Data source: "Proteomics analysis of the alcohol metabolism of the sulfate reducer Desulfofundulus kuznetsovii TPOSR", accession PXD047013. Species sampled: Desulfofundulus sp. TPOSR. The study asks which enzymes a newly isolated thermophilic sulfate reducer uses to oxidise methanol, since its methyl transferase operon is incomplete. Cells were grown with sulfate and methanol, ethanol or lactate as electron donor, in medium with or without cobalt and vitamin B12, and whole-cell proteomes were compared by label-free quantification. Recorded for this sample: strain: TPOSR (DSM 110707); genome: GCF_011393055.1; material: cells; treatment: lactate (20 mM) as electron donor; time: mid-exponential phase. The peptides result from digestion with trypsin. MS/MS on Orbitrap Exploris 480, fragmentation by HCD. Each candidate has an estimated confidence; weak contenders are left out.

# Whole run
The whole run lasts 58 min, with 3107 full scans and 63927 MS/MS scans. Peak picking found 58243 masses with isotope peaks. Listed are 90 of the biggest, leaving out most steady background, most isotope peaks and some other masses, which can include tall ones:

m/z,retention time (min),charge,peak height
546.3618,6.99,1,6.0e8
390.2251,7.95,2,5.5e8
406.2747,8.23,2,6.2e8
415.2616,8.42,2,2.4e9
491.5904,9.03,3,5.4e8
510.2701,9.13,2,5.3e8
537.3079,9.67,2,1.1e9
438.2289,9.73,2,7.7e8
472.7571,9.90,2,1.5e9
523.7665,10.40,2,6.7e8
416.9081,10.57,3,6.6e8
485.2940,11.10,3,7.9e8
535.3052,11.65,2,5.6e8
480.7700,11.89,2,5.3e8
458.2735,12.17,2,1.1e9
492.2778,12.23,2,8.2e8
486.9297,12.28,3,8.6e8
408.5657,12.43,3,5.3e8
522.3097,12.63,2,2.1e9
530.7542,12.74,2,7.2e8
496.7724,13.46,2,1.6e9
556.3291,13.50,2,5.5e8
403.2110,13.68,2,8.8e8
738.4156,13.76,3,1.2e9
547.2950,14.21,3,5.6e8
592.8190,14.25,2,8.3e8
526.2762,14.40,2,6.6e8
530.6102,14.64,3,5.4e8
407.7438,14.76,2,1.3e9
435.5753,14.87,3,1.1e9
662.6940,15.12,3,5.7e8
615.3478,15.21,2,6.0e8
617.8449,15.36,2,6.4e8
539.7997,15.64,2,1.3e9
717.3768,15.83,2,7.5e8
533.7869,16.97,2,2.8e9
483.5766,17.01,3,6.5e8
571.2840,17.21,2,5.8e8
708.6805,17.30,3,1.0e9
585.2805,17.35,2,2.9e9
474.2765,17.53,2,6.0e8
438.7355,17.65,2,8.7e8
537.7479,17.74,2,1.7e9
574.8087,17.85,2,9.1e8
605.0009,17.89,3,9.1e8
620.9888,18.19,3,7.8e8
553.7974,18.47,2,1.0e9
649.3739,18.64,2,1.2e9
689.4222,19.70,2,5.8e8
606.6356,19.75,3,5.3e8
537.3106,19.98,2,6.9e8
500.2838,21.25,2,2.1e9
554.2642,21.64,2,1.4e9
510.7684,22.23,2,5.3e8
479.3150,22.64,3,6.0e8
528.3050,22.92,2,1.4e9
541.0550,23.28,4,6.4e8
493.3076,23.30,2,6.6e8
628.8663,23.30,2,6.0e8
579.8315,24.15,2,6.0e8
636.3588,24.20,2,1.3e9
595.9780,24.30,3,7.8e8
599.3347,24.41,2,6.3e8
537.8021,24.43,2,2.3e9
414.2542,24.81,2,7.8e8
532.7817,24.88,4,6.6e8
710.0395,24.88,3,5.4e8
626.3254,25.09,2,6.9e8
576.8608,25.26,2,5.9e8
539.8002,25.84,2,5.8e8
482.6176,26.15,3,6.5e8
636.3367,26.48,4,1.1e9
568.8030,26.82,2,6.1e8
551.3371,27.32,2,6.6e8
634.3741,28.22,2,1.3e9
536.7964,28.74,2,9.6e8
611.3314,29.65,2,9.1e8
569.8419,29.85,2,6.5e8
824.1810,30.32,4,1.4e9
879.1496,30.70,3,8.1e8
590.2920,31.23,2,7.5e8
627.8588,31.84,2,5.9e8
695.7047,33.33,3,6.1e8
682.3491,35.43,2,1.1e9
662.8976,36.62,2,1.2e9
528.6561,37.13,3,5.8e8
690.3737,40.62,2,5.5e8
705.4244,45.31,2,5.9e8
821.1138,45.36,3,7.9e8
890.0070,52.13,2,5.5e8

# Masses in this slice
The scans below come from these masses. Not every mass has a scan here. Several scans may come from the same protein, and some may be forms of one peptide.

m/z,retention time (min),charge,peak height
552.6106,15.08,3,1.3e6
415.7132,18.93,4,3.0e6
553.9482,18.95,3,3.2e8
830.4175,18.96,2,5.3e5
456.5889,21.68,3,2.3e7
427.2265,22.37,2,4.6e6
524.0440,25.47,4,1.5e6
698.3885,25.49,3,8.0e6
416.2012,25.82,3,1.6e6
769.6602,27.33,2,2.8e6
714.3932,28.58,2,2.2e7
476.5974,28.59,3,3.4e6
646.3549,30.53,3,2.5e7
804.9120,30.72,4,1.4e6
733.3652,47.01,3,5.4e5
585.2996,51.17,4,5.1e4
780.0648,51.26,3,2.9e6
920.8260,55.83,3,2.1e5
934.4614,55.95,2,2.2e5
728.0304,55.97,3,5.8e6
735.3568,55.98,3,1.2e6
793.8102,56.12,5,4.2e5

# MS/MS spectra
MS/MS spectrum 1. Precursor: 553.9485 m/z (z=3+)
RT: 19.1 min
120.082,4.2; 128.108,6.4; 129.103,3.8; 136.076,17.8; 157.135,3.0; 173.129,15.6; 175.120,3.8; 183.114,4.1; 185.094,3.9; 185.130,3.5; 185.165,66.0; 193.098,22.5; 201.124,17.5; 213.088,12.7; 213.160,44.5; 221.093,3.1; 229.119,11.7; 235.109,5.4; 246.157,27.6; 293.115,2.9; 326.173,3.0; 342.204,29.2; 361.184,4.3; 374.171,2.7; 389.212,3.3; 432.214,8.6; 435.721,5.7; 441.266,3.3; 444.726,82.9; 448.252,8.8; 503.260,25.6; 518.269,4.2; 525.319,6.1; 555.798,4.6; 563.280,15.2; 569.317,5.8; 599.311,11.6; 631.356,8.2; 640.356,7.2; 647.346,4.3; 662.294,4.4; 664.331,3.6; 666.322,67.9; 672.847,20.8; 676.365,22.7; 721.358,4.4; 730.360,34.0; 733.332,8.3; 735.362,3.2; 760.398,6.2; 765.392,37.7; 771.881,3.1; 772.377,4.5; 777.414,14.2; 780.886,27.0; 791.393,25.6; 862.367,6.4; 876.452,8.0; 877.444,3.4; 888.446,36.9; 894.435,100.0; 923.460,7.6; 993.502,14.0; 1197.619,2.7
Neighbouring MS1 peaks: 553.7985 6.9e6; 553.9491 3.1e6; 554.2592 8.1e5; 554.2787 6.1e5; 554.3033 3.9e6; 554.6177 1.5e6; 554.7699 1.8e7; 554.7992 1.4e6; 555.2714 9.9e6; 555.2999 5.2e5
Best match: VTDFSSFVHAHREK
Assignment confidence: secure, 99%
From: Iron-sulfur cluster-binding protein (SAMN02745219_00336, A0A1M6B7J8, Desulfofundulus thermosubterraneus)
Peaks accounted for:
569.317 → y4
640.356 → y5
777.414 → y6
389.212 → y6 2+
555.798 → y9 2+
1197.619 → y10
599.311 → y10 2+
672.847 → y11 2+
730.360 → y12 2+
780.886 → y13 2+
201.124 → b2
129.103 → y1-H2O
664.331 → y11-NH3 2+
721.358 → y12-H2O 2+
771.881 → y13-H2O 2+
772.377 → y13-NH3 2+
183.114 → b2-H2O
173.129 → a2
120.082 → Imm-F

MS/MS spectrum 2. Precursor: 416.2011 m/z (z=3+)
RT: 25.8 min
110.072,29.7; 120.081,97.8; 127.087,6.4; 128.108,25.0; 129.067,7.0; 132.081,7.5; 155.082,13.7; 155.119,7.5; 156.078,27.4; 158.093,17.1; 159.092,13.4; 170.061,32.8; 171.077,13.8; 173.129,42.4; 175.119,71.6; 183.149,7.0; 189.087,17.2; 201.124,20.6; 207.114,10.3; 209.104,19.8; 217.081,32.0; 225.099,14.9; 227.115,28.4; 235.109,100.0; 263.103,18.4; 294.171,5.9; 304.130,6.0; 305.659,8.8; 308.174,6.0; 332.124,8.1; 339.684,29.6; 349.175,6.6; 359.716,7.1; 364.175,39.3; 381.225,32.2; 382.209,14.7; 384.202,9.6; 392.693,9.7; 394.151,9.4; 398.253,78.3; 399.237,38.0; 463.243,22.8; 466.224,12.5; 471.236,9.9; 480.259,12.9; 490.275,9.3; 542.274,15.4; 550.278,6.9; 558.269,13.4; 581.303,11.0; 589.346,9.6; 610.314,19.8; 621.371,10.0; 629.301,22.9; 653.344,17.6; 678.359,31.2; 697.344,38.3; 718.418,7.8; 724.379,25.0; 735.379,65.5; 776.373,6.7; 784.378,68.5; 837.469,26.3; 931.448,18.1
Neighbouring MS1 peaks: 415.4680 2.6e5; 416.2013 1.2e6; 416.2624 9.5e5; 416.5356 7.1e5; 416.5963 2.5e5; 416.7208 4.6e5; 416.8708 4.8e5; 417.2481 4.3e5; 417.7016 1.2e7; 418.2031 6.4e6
Compared with scan 1, this peptide measures about 413.24 Da lighter. Shared peaks include scan 1's b2. Moved by the same mass, divided by the ion's charge: scan 1's y4 to 156.078 (y1 here), y5 to 227.115 (y2 here), y6 to 364.175 (y3 here), y9 2+ to 349.175 (y6 2+ here), y10 to 784.378 (y7 here).
Best match: VTDFSSFVHAH
Assignment confidence: secure, 99%
From: Iron-sulfur cluster-binding protein (SAMN02745219_00336, A0A1M6B7J8, Desulfofundulus thermosubterraneus)
Peaks accounted for:
156.078 → y1
227.115 → y2
364.175 → y3
463.243 → y4
610.314 → y5
305.659 → y5 2+
697.344 → y6
349.175 → y6 2+
784.378 → y7
392.693 → y7 2+
931.448 → y8
466.224 → y8 2+
201.124 → b2
209.104 → y2-H2O
173.129 → a2
308.174 → int. VHA
384.202 → int. FVH
471.236 → int. SFVH
110.072 → Imm-H
120.081 → Imm-F

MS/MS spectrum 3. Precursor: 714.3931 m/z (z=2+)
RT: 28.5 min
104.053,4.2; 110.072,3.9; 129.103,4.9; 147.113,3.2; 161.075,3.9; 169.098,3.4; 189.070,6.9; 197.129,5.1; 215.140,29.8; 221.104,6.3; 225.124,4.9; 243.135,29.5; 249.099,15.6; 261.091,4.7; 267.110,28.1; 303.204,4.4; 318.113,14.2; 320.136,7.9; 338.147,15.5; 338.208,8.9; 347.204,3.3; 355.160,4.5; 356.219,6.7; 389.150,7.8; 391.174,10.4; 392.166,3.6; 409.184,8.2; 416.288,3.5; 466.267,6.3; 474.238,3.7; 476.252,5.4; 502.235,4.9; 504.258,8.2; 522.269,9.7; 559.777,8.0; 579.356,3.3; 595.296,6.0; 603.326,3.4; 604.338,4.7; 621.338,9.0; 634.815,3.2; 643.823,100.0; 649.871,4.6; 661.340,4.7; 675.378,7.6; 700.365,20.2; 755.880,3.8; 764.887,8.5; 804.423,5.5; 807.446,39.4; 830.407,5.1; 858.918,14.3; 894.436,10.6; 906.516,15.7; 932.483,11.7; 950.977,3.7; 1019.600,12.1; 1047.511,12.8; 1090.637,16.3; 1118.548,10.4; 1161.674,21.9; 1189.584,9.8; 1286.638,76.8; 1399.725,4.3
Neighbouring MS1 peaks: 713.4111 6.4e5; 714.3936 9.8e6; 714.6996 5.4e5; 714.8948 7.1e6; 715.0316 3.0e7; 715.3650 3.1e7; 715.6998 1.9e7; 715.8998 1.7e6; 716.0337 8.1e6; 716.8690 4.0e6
Best match: EHAALVPMYLGVK
Assignment confidence: secure, 99%
From: Aconitase (SAMN02745219_01632, A0A1M6G4Z4, Desulfofundulus thermosubterraneus)
Peaks accounted for:
147.113 → y1
303.204 → y3
416.288 → y4
579.356 → y5
807.446 → y7
906.516 → y8
1019.600 → y9
1090.637 → y10
1161.674 → y11
649.871 → y12 2+
267.110 → b2
338.147 → b3
409.184 → b4
522.269 → b5
621.338 → b6
129.103 → y1-H2O
249.099 → b2-H2O
320.136 → b3-H2O
391.174 → b4-H2O
504.258 → b5-H2O
603.326 → b6-H2O
392.166 → int. PMY
661.340 → int. PMYLGV
104.053 → Imm-M
110.072 → Imm-H

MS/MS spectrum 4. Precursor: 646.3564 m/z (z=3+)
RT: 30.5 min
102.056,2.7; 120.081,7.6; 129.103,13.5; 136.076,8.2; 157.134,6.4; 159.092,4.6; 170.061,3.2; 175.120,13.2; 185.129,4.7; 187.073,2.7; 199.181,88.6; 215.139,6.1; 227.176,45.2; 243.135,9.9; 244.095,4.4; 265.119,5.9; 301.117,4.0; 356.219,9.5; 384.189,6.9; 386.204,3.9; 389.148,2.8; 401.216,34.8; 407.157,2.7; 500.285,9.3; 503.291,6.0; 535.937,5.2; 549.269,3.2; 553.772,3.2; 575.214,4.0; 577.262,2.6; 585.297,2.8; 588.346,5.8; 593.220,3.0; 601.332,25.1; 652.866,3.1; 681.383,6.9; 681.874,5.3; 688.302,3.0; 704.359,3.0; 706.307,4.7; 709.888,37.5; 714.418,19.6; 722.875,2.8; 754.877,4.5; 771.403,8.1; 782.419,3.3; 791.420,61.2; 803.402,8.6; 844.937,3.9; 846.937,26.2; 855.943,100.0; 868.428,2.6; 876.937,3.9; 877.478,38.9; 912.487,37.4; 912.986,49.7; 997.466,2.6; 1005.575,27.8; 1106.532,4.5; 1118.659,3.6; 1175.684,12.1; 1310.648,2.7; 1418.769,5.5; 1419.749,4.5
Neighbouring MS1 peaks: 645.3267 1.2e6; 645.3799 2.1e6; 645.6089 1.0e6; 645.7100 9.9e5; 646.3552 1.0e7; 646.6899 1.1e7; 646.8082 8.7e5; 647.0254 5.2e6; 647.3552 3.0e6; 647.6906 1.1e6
Best match: ILEYGGEGIKYLTVPER
Assignment confidence: secure, 99%
From: Aconitase (SAMN02745219_01632, A0A1M6G4Z4, Desulfofundulus thermosubterraneus)
Peaks accounted for:
175.120 → y1
401.216 → y3
500.285 → y4
601.332 → y5
714.418 → y6
877.478 → y7
1005.575 → y8
503.291 → y8 2+
1118.659 → y9
1175.684 → y10
588.346 → y10 2+
652.866 → y11 2+
681.383 → y12 2+
1418.769 → y13
709.888 → y13 2+
791.420 → y14 2+
855.943 → y15 2+
912.487 → y16 2+
227.176 → b2
356.219 → b3
384.189 → y3-NH3
782.419 → y14-H2O 2+
846.937 → y15-H2O 2+
1419.749 → b13-H2O
199.181 → a2
187.073 → int. GE
215.139 → int. LT
243.135 → int. LE
244.095 → int. GGE
301.117 → int. GGEG
407.157 → int. EYGG
102.056 → Imm-E
136.076 → Imm-Y
912.986 → y16 2+ isotope

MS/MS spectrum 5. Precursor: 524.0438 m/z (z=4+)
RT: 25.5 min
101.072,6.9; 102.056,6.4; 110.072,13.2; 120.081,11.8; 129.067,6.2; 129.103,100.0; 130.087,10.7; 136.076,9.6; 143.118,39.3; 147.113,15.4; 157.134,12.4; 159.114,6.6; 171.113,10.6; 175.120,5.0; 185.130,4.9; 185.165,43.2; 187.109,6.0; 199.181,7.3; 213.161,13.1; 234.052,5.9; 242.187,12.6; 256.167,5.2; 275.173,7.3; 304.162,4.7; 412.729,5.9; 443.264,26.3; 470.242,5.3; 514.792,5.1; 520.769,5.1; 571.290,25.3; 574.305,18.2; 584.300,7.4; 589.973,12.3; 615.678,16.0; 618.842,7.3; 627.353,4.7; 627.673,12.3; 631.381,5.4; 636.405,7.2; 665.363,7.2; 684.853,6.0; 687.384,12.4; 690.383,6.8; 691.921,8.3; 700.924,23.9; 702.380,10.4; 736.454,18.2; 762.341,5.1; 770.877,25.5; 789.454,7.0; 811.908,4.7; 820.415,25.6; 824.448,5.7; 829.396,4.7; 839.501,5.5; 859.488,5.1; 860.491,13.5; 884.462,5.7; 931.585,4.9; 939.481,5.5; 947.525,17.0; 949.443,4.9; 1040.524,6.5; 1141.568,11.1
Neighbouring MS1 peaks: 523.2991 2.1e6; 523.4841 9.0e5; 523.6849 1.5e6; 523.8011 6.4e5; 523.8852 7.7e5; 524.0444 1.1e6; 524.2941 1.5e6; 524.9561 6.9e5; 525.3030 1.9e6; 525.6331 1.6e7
Best match: VLIKVGDNITTDHIMPAGAK
Assignment confidence: secure, 99%
From: Aconitase (SAMN02745219_01632, A0A1M6G4Z4, Desulfofundulus thermosubterraneus)
Peaks accounted for:
147.113 → y1
275.173 → y3
443.264 → y5
574.305 → y6
687.384 → y7
824.448 → y8
412.729 → y8 2+
939.481 → y9
470.242 → y9 2+
1040.524 → y10
520.769 → y10 2+
1141.568 → y11
571.290 → y11 2+
684.853 → y13 2+
770.877 → y15 2+
820.415 → y16 2+
884.462 → y17 2+
589.973 → y17 3+
627.673 → y18 3+
665.363 → y19 3+
213.161 → b2
839.501 → b8
129.103 → y1-H2O
130.087 → y1-NH3
811.908 → y16-NH3 2+
185.165 → a2
101.072 → int. AG-CO
129.067 → int. AG
242.187 → int. IK
110.072 → Imm-H

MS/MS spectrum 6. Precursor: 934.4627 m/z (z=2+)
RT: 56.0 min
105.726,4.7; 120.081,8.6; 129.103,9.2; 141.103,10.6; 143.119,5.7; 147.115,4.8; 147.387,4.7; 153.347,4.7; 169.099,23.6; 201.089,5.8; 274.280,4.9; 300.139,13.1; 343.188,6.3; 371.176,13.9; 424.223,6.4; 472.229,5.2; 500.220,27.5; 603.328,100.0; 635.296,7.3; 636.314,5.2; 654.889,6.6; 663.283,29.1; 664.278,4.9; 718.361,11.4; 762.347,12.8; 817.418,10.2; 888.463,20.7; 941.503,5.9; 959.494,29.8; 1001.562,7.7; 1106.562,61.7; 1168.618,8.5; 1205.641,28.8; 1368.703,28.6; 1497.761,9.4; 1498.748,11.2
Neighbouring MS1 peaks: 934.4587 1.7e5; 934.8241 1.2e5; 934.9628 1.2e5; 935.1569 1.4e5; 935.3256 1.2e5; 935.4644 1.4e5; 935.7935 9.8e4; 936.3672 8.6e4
Best match: PAMAEYVFAAVDPSFPR
Assignment confidence: secure, 99%
From: Aconitase (SAMN02745219_01632, A0A1M6G4Z4, Desulfofundulus thermosubterraneus)
Peaks accounted for:
603.328 → y5
718.361 → y6
817.418 → y7
888.463 → y8
959.494 → y9
1106.562 → y10
1205.641 → y11
1368.703 → y12
1497.761 → y13
169.099 → b2
300.139 → b3
371.176 → b4
500.220 → b5
663.283 → b6
762.347 → b7
141.103 → a2
201.089 → int. AE
120.081 → Imm-F

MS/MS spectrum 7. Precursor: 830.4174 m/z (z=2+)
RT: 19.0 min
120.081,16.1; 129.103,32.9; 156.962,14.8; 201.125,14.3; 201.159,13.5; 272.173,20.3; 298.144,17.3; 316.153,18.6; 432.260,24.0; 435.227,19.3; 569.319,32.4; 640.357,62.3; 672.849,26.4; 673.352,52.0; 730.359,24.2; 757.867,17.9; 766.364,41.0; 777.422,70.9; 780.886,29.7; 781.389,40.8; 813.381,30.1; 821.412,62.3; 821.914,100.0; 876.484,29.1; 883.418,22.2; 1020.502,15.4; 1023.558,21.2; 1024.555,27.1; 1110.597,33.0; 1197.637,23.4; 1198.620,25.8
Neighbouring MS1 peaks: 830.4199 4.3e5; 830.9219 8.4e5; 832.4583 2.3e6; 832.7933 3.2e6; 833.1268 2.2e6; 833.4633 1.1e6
The same neutral mass as scan 1, in a different charge state and at about the same time. Recurring here: that scan's b2, y4, y5, y6, y11 2+, y12 2+ and y13 2+.
Best match: VTDFSSFVHAHREK
Assignment confidence: secure, 99%
From: Iron-sulfur cluster-binding protein (SAMN02745219_00336, A0A1M6B7J8, Desulfofundulus thermosubterraneus)
Peaks accounted for:
432.260 → y3
569.319 → y4
640.357 → y5
777.422 → y6
876.484 → y7
1023.558 → y8
1110.597 → y9
672.849 → y11 2+
730.359 → y12 2+
780.886 → y13 2+
201.125 → b2
316.153 → b3
883.418 → b8
129.103 → y1-H2O
298.144 → b3-H2O
821.412 → parent-H2O 2+
821.914 → parent-NH3 2+
120.081 → Imm-F
781.389 → y13 2+ isotope
1024.555 → y8 isotope

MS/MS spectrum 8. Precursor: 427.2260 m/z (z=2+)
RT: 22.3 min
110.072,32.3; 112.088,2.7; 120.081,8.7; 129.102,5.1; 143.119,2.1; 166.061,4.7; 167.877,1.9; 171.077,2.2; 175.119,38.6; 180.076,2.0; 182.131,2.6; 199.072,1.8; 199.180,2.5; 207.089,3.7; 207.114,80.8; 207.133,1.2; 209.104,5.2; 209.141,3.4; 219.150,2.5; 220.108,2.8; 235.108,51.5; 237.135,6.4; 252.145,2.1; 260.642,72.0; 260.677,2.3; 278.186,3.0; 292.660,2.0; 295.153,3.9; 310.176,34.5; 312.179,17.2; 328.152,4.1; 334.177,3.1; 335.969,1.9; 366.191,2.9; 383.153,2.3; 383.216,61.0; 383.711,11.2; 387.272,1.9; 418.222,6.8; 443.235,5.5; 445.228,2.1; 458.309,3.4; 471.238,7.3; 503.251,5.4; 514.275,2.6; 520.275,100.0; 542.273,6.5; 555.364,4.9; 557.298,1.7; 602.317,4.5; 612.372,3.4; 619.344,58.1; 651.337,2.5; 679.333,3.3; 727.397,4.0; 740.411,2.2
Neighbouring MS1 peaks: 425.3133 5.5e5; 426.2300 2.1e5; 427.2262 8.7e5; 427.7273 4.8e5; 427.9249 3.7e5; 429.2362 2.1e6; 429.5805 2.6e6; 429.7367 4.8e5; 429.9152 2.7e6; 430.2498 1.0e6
Best match: SFVHAHR
Assignment confidence: secure, 99%
From: Iron-sulfur cluster-binding protein (SAMN02745219_00336, A0A1M6B7J8, Desulfofundulus thermosubterraneus)
Peaks accounted for:
175.119 → y1
312.179 → y2
383.216 → y3
520.275 → y4
260.642 → y4 2+
619.344 → y5
310.176 → y5 2+
383.711 → y6 2+
235.108 → b2
334.177 → b3
471.238 → b4
542.273 → b5
679.333 → b6
295.153 → y2-NH3
366.191 → y3-NH3
503.251 → y4-NH3
602.317 → y5-NH3
207.114 → a2
514.275 → a5
651.337 → a6
418.222 → parent-H2O 2+
209.104 → int. HA
209.141 → int. VH-CO
237.135 → int. VH
445.228 → int. VHAH
110.072 → Imm-H
112.088 → Imm-R-NH3
120.081 → Imm-F

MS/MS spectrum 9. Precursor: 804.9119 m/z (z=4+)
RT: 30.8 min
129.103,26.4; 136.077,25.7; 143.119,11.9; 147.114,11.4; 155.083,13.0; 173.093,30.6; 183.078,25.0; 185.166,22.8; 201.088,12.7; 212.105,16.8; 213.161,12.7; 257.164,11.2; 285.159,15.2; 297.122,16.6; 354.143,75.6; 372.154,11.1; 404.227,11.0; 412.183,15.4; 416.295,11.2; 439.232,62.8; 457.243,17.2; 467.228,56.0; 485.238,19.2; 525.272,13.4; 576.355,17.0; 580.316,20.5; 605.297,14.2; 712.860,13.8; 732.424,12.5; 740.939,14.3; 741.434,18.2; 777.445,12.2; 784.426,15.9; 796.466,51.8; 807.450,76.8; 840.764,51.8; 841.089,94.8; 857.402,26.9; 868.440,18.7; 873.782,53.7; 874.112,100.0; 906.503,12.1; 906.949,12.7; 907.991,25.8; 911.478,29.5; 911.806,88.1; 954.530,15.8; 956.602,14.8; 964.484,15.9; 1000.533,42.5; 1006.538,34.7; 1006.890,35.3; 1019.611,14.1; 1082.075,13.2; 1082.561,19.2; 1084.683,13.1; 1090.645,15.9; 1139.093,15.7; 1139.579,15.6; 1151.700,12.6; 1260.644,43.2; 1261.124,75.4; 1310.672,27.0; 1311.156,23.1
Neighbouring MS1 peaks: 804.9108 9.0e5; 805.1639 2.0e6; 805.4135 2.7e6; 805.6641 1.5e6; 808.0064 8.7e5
Against scan 3, the neutral mass is about 1788.85 Da heavier. Recurring here: scan 3's y1, y4, y7, y8, y9 and y10.
Best match: EAGGGIIVGGENYGQGSSREHAALVPMYLGVK
Assignment confidence: probable, 90%
From: Aconitase (SAMN02745219_01632, A0A1M6G4Z4, Desulfofundulus thermosubterraneus)
Peaks accounted for:
147.114 → y1
416.295 → y4
807.450 → y7
404.227 → y7 2+
906.503 → y8
1019.611 → y9
1090.645 → y10
907.991 → y17 2+
1000.533 → y19 2+
1082.075 → y20 2+
1139.093 → y21 2+
1260.644 → y24 2+
840.764 → y24 3+
873.782 → y25 3+
911.478 → y26 3+
201.088 → b2
372.154 → b5
485.238 → b6
129.103 → y1-H2O
183.078 → b2-H2O
297.122 → b4-H2O
354.143 → b5-H2O
467.228 → b6-H2O
580.316 → b7-H2O
1310.672 → b27-H2O 2+
1311.156 → b27-NH3 2+
173.093 → a2
457.243 → a6
185.166 → int. IV-CO
213.161 → int. IV
285.159 → int. GGGI
136.077 → Imm-Y
874.112 → y25 3+ isotope
911.806 → y26 3+ isotope

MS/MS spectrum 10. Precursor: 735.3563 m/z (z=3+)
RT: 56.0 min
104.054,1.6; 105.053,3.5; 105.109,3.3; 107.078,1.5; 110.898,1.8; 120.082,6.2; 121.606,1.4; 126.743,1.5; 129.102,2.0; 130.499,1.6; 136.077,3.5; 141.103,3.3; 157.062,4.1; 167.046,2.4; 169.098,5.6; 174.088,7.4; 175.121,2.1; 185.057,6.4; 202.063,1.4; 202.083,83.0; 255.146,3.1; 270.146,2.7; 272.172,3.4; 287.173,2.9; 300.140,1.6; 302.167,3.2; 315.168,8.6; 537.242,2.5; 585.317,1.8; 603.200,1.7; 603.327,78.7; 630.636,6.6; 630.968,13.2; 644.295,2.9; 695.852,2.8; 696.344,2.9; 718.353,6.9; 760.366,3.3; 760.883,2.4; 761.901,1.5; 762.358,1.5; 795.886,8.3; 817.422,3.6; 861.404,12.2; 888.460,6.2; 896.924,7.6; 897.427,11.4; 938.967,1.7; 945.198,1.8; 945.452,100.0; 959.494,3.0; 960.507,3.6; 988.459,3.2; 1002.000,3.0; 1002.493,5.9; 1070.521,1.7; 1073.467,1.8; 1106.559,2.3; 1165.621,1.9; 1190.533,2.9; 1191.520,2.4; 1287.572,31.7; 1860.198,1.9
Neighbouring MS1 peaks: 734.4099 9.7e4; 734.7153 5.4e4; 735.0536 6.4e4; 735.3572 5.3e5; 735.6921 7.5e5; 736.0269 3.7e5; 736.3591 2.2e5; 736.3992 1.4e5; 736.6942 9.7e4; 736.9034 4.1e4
Compared with scan 6, this peptide measures about 336.14 Da heavier. Shared peaks include scan 6's y5, y6, y7, y8, y9 and y10.
Best match: SNIPAMAEYVFAAVDPSFPR and a sodium ion in place of a proton (+21.982 Da), position not fixed by the fragments
Assignment confidence: probable, 90%
From: Aconitase (SAMN02745219_01632, A0A1M6G4Z4, Desulfofundulus thermosubterraneus)
Peaks accounted for:
175.121 → y1
272.172 → y2
603.327 → y5
302.167 → y5 2+
718.353 → y6
817.422 → y7
888.460 → y8
959.494 → y9
1106.559 → y10
760.366 → y13 2+
795.886 → y14 2+
861.404 → y15 2+
896.924 → y16 2+
945.452 → y17 2+
630.636 → y17 3+
1002.000 → y18 2+
202.083 → b2
315.168 → b3
255.146 → y2-NH3
585.317 → y5-H2O
185.057 → b2-NH3
174.088 → a2
287.173 → a3
141.103 → int. PA-CO
169.098 → int. PA
300.140 → int. PAM
104.054 → Imm-M
120.082 → Imm-F
136.077 → Imm-Y
630.968 → y17 3+ isotope
897.427 → y16 2+ isotope
1002.493 → y18 2+ isotope

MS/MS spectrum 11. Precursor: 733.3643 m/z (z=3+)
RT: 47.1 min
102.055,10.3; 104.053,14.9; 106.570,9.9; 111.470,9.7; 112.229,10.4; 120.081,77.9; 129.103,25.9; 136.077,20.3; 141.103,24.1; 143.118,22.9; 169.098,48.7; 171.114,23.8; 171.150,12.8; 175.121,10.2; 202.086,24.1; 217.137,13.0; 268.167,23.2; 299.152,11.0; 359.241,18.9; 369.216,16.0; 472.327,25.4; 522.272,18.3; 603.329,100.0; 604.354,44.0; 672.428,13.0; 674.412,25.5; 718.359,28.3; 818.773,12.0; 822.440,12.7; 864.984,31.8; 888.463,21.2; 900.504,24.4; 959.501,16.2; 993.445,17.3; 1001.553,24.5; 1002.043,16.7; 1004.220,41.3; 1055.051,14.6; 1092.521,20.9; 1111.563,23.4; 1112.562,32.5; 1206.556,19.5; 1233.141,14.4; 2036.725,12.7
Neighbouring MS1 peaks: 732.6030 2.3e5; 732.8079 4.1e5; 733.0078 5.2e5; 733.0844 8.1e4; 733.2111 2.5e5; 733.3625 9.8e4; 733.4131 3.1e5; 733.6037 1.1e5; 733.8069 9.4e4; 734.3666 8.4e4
Against scan 10, the neutral mass is about 5.98 Da lighter. Shared peaks include scan 10's b2, y1, y5, y6, y8 and y9.
Best match: SNIPAM(ox)AEYVFAAVDPSFPR
Assignment confidence: probable, 90%
From: Aconitase (SAMN02745219_01632, A0A1M6G4Z4, Desulfofundulus thermosubterraneus)
Peaks accounted for:
175.121 → y1
603.329 → y5
718.359 → y6
888.463 → y8
959.501 → y9
202.086 → b2
993.445 → b9
1092.521 → b10
102.055 → Imm-E
104.053 → Imm-M
120.081 → Imm-F
136.077 → Imm-Y

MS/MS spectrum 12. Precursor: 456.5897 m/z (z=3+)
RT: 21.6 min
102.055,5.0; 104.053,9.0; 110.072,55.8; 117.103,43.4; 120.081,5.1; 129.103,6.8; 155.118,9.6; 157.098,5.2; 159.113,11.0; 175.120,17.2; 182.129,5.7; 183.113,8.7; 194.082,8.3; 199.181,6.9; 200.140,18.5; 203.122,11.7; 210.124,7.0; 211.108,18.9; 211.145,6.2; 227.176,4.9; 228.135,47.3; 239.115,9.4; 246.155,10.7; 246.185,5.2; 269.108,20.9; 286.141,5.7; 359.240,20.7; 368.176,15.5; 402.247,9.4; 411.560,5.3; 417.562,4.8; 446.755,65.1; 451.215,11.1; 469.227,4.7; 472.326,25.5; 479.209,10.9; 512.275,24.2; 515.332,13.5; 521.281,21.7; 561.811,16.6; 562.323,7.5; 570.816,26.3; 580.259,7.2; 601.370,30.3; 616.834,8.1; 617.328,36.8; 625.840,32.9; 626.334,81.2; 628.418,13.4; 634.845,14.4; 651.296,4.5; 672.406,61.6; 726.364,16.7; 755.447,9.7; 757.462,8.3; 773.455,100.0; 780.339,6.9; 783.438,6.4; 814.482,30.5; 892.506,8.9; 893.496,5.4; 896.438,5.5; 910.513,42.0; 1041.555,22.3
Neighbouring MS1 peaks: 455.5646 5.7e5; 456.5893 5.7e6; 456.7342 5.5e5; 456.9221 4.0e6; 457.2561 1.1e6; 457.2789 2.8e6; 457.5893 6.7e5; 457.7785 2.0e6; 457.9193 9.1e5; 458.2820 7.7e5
Best match: VQVMHTAEILAR
Assignment confidence: secure, 99%
From: Iron-sulfur cluster-binding protein (SAMN02745219_00336, A0A1M6B7J8, Desulfofundulus thermosubterraneus)
Peaks accounted for:
175.120 → y1
246.155 → y2
359.240 → y3
472.326 → y4
601.370 → y5
672.406 → y6
773.455 → y7
910.513 → y8
1041.555 → y9
521.281 → y9 2+
570.816 → y10 2+
634.845 → y11 2+
228.135 → b2
896.438 → b8
755.447 → y7-H2O
892.506 → y8-H2O
446.755 → y8-H2O 2+
512.275 → y9-H2O 2+
625.840 → y11-H2O 2+
626.334 → y11-NH3 2+
210.124 → b2-H2O
211.108 → b2-NH3
200.140 → a2
199.181 → int. IL-CO
227.176 → int. IL
239.115 → int. HT
269.108 → int. MH
368.176 → int. VMH
469.227 → int. VMHT
102.055 → Imm-E
104.053 → Imm-M
110.072 → Imm-H

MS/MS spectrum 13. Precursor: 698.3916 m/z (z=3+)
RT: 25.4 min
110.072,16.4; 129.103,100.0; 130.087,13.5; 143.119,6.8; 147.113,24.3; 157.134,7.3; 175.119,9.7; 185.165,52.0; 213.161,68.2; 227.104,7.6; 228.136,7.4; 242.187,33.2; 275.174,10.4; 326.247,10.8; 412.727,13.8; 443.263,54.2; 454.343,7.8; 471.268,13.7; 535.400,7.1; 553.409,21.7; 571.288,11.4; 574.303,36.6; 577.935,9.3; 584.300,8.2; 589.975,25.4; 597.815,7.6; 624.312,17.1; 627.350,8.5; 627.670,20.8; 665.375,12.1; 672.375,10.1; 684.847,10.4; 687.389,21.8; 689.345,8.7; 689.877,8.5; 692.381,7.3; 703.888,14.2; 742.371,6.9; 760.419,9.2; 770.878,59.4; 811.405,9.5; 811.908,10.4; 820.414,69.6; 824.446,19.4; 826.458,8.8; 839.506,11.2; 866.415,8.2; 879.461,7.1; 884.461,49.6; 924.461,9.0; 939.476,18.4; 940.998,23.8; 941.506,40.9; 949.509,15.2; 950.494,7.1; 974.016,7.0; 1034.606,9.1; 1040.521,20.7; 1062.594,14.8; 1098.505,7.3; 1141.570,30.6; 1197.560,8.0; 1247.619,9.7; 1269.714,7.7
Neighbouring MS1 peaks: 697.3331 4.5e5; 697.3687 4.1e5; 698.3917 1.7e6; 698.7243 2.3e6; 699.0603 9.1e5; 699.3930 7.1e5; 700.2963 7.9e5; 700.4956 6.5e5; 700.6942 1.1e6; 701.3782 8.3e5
Same neutral mass as scan 5, in a different charge state and at about the same time. The peaks in common include that scan's y11, y11 2+, y13 2+, y15 2+, y16 2+, y17 2+, y17 3+ and y18 3+.
Best match: VLIKVGDNITTDHIMPAGAK
Assignment confidence: secure, 99%
From: Aconitase (SAMN02745219_01632, A0A1M6G4Z4, Desulfofundulus thermosubterraneus)
Peaks accounted for:
147.113 → y1
275.174 → y3
443.263 → y5
574.303 → y6
687.389 → y7
824.446 → y8
412.727 → y8 2+
939.476 → y9
1040.521 → y10
1141.570 → y11
571.288 → y11 2+
684.847 → y13 2+
742.371 → y14 2+
770.878 → y15 2+
820.414 → y16 2+
884.461 → y17 2+
589.975 → y17 3+
940.998 → y18 2+
627.670 → y18 3+
213.161 → b2
326.247 → b3
454.343 → b4
553.409 → b5
839.506 → b8
1269.714 → b12
703.888 → b13 2+
974.016 → b19 2+
129.103 → y1-H2O
130.087 → y1-NH3
811.405 → y16-H2O 2+
811.908 → y16-NH3 2+
535.400 → b5-H2O
185.165 → a2
692.381 → parent-H2O 3+
228.136 → int. NI
242.187 → int. IK
110.072 → Imm-H
941.506 → y18 2+ isotope

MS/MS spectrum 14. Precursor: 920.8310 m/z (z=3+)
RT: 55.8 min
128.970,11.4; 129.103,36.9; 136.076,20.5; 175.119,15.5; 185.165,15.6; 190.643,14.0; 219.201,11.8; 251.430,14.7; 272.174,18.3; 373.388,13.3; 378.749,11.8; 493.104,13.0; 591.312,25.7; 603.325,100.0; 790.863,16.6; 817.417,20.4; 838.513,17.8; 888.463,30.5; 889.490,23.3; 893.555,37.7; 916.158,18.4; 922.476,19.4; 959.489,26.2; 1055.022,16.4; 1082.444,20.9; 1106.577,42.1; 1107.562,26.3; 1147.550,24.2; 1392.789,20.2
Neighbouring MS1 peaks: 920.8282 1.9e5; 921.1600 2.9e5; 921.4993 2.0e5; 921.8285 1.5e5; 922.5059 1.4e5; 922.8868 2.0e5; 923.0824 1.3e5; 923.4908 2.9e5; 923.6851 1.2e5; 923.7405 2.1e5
Compared with scan 6, this peptide measures about 892.56 Da heavier. Shared peaks include scan 6's y5, y7, y8, y9 and y10. Shifted by that mass: that scan's b5 to 1392.789 (b13 here).
Best match: VLPLRSNIPAMAEYVFAAVDPSFPR
Assignment confidence: probable, 90%
From: Aconitase (SAMN02745219_01632, A0A1M6G4Z4, Desulfofundulus thermosubterraneus)
Peaks accounted for:
175.119 → y1
272.174 → y2
603.325 → y5
817.417 → y7
888.463 → y8
959.489 → y9
1106.577 → y10
893.555 → b8
1392.789 → b13
185.165 → a2
136.076 → Imm-Y

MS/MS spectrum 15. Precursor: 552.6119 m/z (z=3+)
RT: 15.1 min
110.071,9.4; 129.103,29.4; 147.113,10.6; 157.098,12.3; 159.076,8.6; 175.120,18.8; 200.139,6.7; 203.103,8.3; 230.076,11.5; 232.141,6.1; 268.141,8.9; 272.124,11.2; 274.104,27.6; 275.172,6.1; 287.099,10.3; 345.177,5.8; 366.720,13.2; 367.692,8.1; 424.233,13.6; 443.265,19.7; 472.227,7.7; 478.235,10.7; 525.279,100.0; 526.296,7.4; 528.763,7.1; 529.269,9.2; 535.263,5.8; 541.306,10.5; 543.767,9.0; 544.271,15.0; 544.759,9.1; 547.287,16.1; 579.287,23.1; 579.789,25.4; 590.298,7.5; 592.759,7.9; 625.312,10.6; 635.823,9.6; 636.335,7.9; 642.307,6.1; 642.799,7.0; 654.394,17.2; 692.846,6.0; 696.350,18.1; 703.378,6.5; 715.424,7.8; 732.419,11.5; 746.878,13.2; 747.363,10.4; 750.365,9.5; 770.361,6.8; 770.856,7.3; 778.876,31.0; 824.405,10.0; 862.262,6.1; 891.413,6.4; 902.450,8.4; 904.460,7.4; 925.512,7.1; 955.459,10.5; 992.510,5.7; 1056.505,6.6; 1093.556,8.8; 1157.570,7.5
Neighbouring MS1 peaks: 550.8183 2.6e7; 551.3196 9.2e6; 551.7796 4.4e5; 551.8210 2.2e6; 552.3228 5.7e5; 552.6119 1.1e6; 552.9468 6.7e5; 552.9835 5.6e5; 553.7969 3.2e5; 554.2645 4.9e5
Compared with scan 5, the neutral mass is about 437.33 Da lighter. The peaks in common include scan 5's y1, y3 and y5.
Best match: VGDNITTDHIM(ox)PAGAK
Assignment confidence: secure, 99%
From: Aconitase (SAMN02745219_01632, A0A1M6G4Z4, Desulfofundulus thermosubterraneus)
Peaks accounted for:
147.113 → y1
275.172 → y3
443.265 → y5
590.298 → y6
703.378 → y7
955.459 → y9
478.235 → y9 2+
1056.505 → y10
528.763 → y10 2+
1157.570 → y11
579.287 → y11 2+
635.823 → y12 2+
692.846 → y13 2+
750.365 → y14 2+
778.876 → y15 2+
157.098 → b2
272.124 → b3
200.139 → y2-H2O
526.296 → y6-CH4SO
547.287 → y11-CH4SO 2+
746.878 → y15-CH4SO 2+
770.361 → y15-NH3 2+
129.103 → a2
287.099 → int. GDN
110.071 → Imm-H
529.269 → y10 2+ isotope
579.789 → y11 2+ isotope
770.856 → y15-NH3 2+ isotope

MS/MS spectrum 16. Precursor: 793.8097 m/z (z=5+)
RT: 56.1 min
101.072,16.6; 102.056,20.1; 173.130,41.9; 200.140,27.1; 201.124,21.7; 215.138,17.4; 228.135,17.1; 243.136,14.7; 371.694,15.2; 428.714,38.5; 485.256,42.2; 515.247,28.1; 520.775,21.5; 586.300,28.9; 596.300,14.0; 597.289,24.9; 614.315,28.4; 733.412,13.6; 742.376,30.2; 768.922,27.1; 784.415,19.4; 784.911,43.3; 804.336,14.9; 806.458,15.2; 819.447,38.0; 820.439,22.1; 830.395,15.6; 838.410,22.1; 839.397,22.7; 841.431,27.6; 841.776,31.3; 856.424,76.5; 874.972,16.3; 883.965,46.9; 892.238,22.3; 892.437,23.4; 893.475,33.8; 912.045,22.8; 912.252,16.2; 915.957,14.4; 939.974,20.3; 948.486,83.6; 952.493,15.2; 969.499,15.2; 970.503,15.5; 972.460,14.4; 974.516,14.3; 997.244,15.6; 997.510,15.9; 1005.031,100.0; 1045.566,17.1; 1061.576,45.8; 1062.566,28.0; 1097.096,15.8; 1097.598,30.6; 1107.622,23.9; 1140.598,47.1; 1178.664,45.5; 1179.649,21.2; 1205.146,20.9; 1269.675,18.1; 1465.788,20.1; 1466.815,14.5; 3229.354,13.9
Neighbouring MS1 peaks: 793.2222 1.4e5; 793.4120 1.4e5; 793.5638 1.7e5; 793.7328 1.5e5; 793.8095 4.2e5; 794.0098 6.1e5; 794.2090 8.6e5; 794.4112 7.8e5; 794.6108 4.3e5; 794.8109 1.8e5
Best match: QVSEAVQNIAASTQEQSALLEETASTIATLSGM(ox)AEKLK isolated at M+1
Assignment confidence: favoured, 70%
Other candidates: QVSEAVQNIAASTQEQ(deam)SALLEETASTIATLSGM(ox)AEKLK (outside chance, 10%); QVSEAVQNIAASTQ(deam)EQSALLEETASTIATLSGM(ox)AEKLK (outside chance, 5%)
The 1 Da shift has two readings: isotope or deamidation.
From: Uncharacterized protein (GFC01_11280, A0A6N7ITH7, Desulfofundulus thermobenzoicus)
Peaks accounted for (top candidate):
1465.788 → y14
733.412 → y14 2+
768.922 → y15 2+
819.447 → y16 2+
883.965 → y17 2+
948.486 → y18 2+
1005.031 → y19 2+
1061.576 → y20 2+
1097.096 → y21 2+
1140.598 → y22 2+
228.135 → b2
515.247 → b5
614.315 → b6
742.376 → b7
856.424 → b8
969.499 → b9
874.972 → y17-H2O 2+
939.974 → y18-NH3 2+
596.300 → b6-H2O
597.289 → b6-NH3
838.410 → b8-H2O
839.397 → b8-NH3
101.072 → a1
200.140 → a2
173.130 → int. LS-CO
201.124 → int. LS
215.138 → int. TI
243.136 → int. LE
102.056 → Imm-E
970.503 → b9 isotope
1097.598 → y21 2+ isotope

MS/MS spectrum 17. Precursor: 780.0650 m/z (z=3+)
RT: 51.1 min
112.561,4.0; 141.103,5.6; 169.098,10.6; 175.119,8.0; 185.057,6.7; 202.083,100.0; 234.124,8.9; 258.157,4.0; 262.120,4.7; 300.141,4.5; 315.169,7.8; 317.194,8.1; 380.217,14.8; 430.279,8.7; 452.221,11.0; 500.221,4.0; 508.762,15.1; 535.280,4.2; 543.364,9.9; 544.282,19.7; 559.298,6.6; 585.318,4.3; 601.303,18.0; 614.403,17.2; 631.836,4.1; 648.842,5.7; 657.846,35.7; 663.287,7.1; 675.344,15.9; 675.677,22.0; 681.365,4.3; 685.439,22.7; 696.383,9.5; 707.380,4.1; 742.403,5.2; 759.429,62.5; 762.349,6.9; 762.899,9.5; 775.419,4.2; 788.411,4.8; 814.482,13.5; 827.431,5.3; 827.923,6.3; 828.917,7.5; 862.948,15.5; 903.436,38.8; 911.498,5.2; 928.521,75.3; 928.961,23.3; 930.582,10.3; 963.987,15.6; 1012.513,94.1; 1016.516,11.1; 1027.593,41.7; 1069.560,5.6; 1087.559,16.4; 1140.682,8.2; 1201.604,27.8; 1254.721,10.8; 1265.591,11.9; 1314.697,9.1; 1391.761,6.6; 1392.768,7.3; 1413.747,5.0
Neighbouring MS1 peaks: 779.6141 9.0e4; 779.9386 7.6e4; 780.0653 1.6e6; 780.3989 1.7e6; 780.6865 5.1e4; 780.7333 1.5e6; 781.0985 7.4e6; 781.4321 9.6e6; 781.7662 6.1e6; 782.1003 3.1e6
Relative to scan 10, this peptide measures about 134.13 Da heavier. Shared peaks include that scan's b2, b3 and y1. Shifted by that mass, divided by the ion's charge: that scan's y13 2+ to 827.431 (y14 2+ here), y14 2+ to 862.948 (y15 2+ here), y16 2+ to 963.987 (y17 2+ here), y17 2+ to 1012.513 (y18 2+ here), y17 3+ to 675.344 (y18 3+ here).
Best match: SNIPAMAEYVFAAVDPSFPRR
Assignment confidence: secure, 99%
From: Aconitase (SAMN02745219_01632, A0A1M6G4Z4, Desulfofundulus thermosubterraneus)
Peaks accounted for:
175.119 → y1
759.429 → y6
380.217 → y6 2+
631.836 → y11 2+
681.365 → y12 2+
762.899 → y13 2+
827.431 → y14 2+
862.948 → y15 2+
963.987 → y17 2+
1012.513 → y18 2+
675.344 → y18 3+
202.083 → b2
315.169 → b3
742.403 → y6-NH3
185.057 → b2-NH3
300.141 → int. PAM
500.221 → int. PAMAE
585.318 → int. PSFPR
663.287 → int. PAMAEY
675.677 → y18 3+ isotope

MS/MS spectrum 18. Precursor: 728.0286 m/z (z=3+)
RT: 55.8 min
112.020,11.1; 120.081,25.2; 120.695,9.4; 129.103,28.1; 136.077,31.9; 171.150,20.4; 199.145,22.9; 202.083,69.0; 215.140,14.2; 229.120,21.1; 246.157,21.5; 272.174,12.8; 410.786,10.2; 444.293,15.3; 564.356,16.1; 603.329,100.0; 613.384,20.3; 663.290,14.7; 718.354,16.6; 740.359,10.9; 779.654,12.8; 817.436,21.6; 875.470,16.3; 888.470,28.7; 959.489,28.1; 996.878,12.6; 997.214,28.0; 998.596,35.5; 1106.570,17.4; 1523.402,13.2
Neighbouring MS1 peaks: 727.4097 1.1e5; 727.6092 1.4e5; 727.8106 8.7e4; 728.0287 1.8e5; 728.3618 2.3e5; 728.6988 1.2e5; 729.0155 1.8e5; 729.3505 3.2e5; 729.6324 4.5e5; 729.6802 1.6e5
Relative to scan 11, the neutral mass is about 16.01 Da lighter. The peaks in common include scan 11's b2, y5, y6, y8 and y9.
Best match: SNIPAMAEYVFAAVDPSFPR
Assignment confidence: probable, 90%
From: Aconitase (SAMN02745219_01632, A0A1M6G4Z4, Desulfofundulus thermosubterraneus)
Peaks accounted for:
272.174 → y2
603.329 → y5
718.354 → y6
817.436 → y7
888.470 → y8
959.489 → y9
1106.570 → y10
202.083 → b2
740.359 → y13-H2O 2+
120.081 → Imm-F
136.077 → Imm-Y

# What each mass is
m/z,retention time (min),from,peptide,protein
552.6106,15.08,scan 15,VGDNITTDHIM(ox)PAGAK,Aconitase (A0A1M6G4Z4)
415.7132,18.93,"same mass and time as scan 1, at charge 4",VTDFSSFVHAHREK,Iron-sulfur cluster-binding protein (A0A1M6B7J8)
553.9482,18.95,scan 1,VTDFSSFVHAHREK,Iron-sulfur cluster-binding protein (A0A1M6B7J8)
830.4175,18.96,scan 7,VTDFSSFVHAHREK,Iron-sulfur cluster-binding protein (A0A1M6B7J8)
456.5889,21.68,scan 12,VQVMHTAEILAR,Iron-sulfur cluster-binding protein (A0A1M6B7J8)
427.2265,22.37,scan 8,SFVHAHR,Iron-sulfur cluster-binding protein (A0A1M6B7J8)
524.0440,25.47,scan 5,VLIKVGDNITTDHIMPAGAK,Aconitase (A0A1M6G4Z4)
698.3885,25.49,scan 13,VLIKVGDNITTDHIMPAGAK,Aconitase (A0A1M6G4Z4)
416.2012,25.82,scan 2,VTDFSSFVHAH,Iron-sulfur cluster-binding protein (A0A1M6B7J8)
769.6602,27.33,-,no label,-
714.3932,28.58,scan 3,EHAALVPMYLGVK,Aconitase (A0A1M6G4Z4)
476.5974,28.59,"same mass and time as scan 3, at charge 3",EHAALVPMYLGVK,Aconitase (A0A1M6G4Z4)
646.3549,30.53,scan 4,ILEYGGEGIKYLTVPER,Aconitase (A0A1M6G4Z4)
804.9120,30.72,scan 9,EAGGGIIVGGENYGQGSSREHAALVPMYLGVK,Aconitase (A0A1M6G4Z4)
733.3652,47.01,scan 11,SNIPAM(ox)AEYVFAAVDPSFPR,Aconitase (A0A1M6G4Z4)
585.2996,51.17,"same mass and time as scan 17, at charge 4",SNIPAMAEYVFAAVDPSFPRR,Aconitase (A0A1M6G4Z4)
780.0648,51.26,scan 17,SNIPAMAEYVFAAVDPSFPRR,Aconitase (A0A1M6G4Z4)
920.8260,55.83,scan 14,VLPLRSNIPAMAEYVFAAVDPSFPR,Aconitase (A0A1M6G4Z4)
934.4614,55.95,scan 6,PAMAEYVFAAVDPSFPR,Aconitase (A0A1M6G4Z4)
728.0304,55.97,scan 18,SNIPAMAEYVFAAVDPSFPR,Aconitase (A0A1M6G4Z4)
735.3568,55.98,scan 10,SNIPAMAEYVFAAVDPSFPR with a sodium ion in place of a proton (+21.982 Da) (unlocalised),Aconitase (A0A1M6G4Z4)
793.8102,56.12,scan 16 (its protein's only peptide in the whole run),QVSEAVQNIAASTQEQSALLEETASTIATLSGM(ox)AEKLK isolated at M+1 (uncertain),Uncharacterized protein (A0A6N7ITH7) (rests on one peptide)

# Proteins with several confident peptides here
- Scans 1, 2, 7, 8 and 12: 4 peptides of Iron-sulfur cluster-binding protein (SAMN02745219_00336, A0A1M6B7J8, Desulfofundulus thermosubterraneus). These scans cover residues 580-593 and 699-710 of its 718 residues.
- Scans 3, 4, 5, 6, 9, 10, 11, 13, 14, 15, 17 and 18: 9 peptides of Aconitase (SAMN02745219_01632, A0A1M6G4Z4, Desulfofundulus thermosubterraneus). These scans cover residues 191-207, 469-514 and 517-548 of its 640 residues.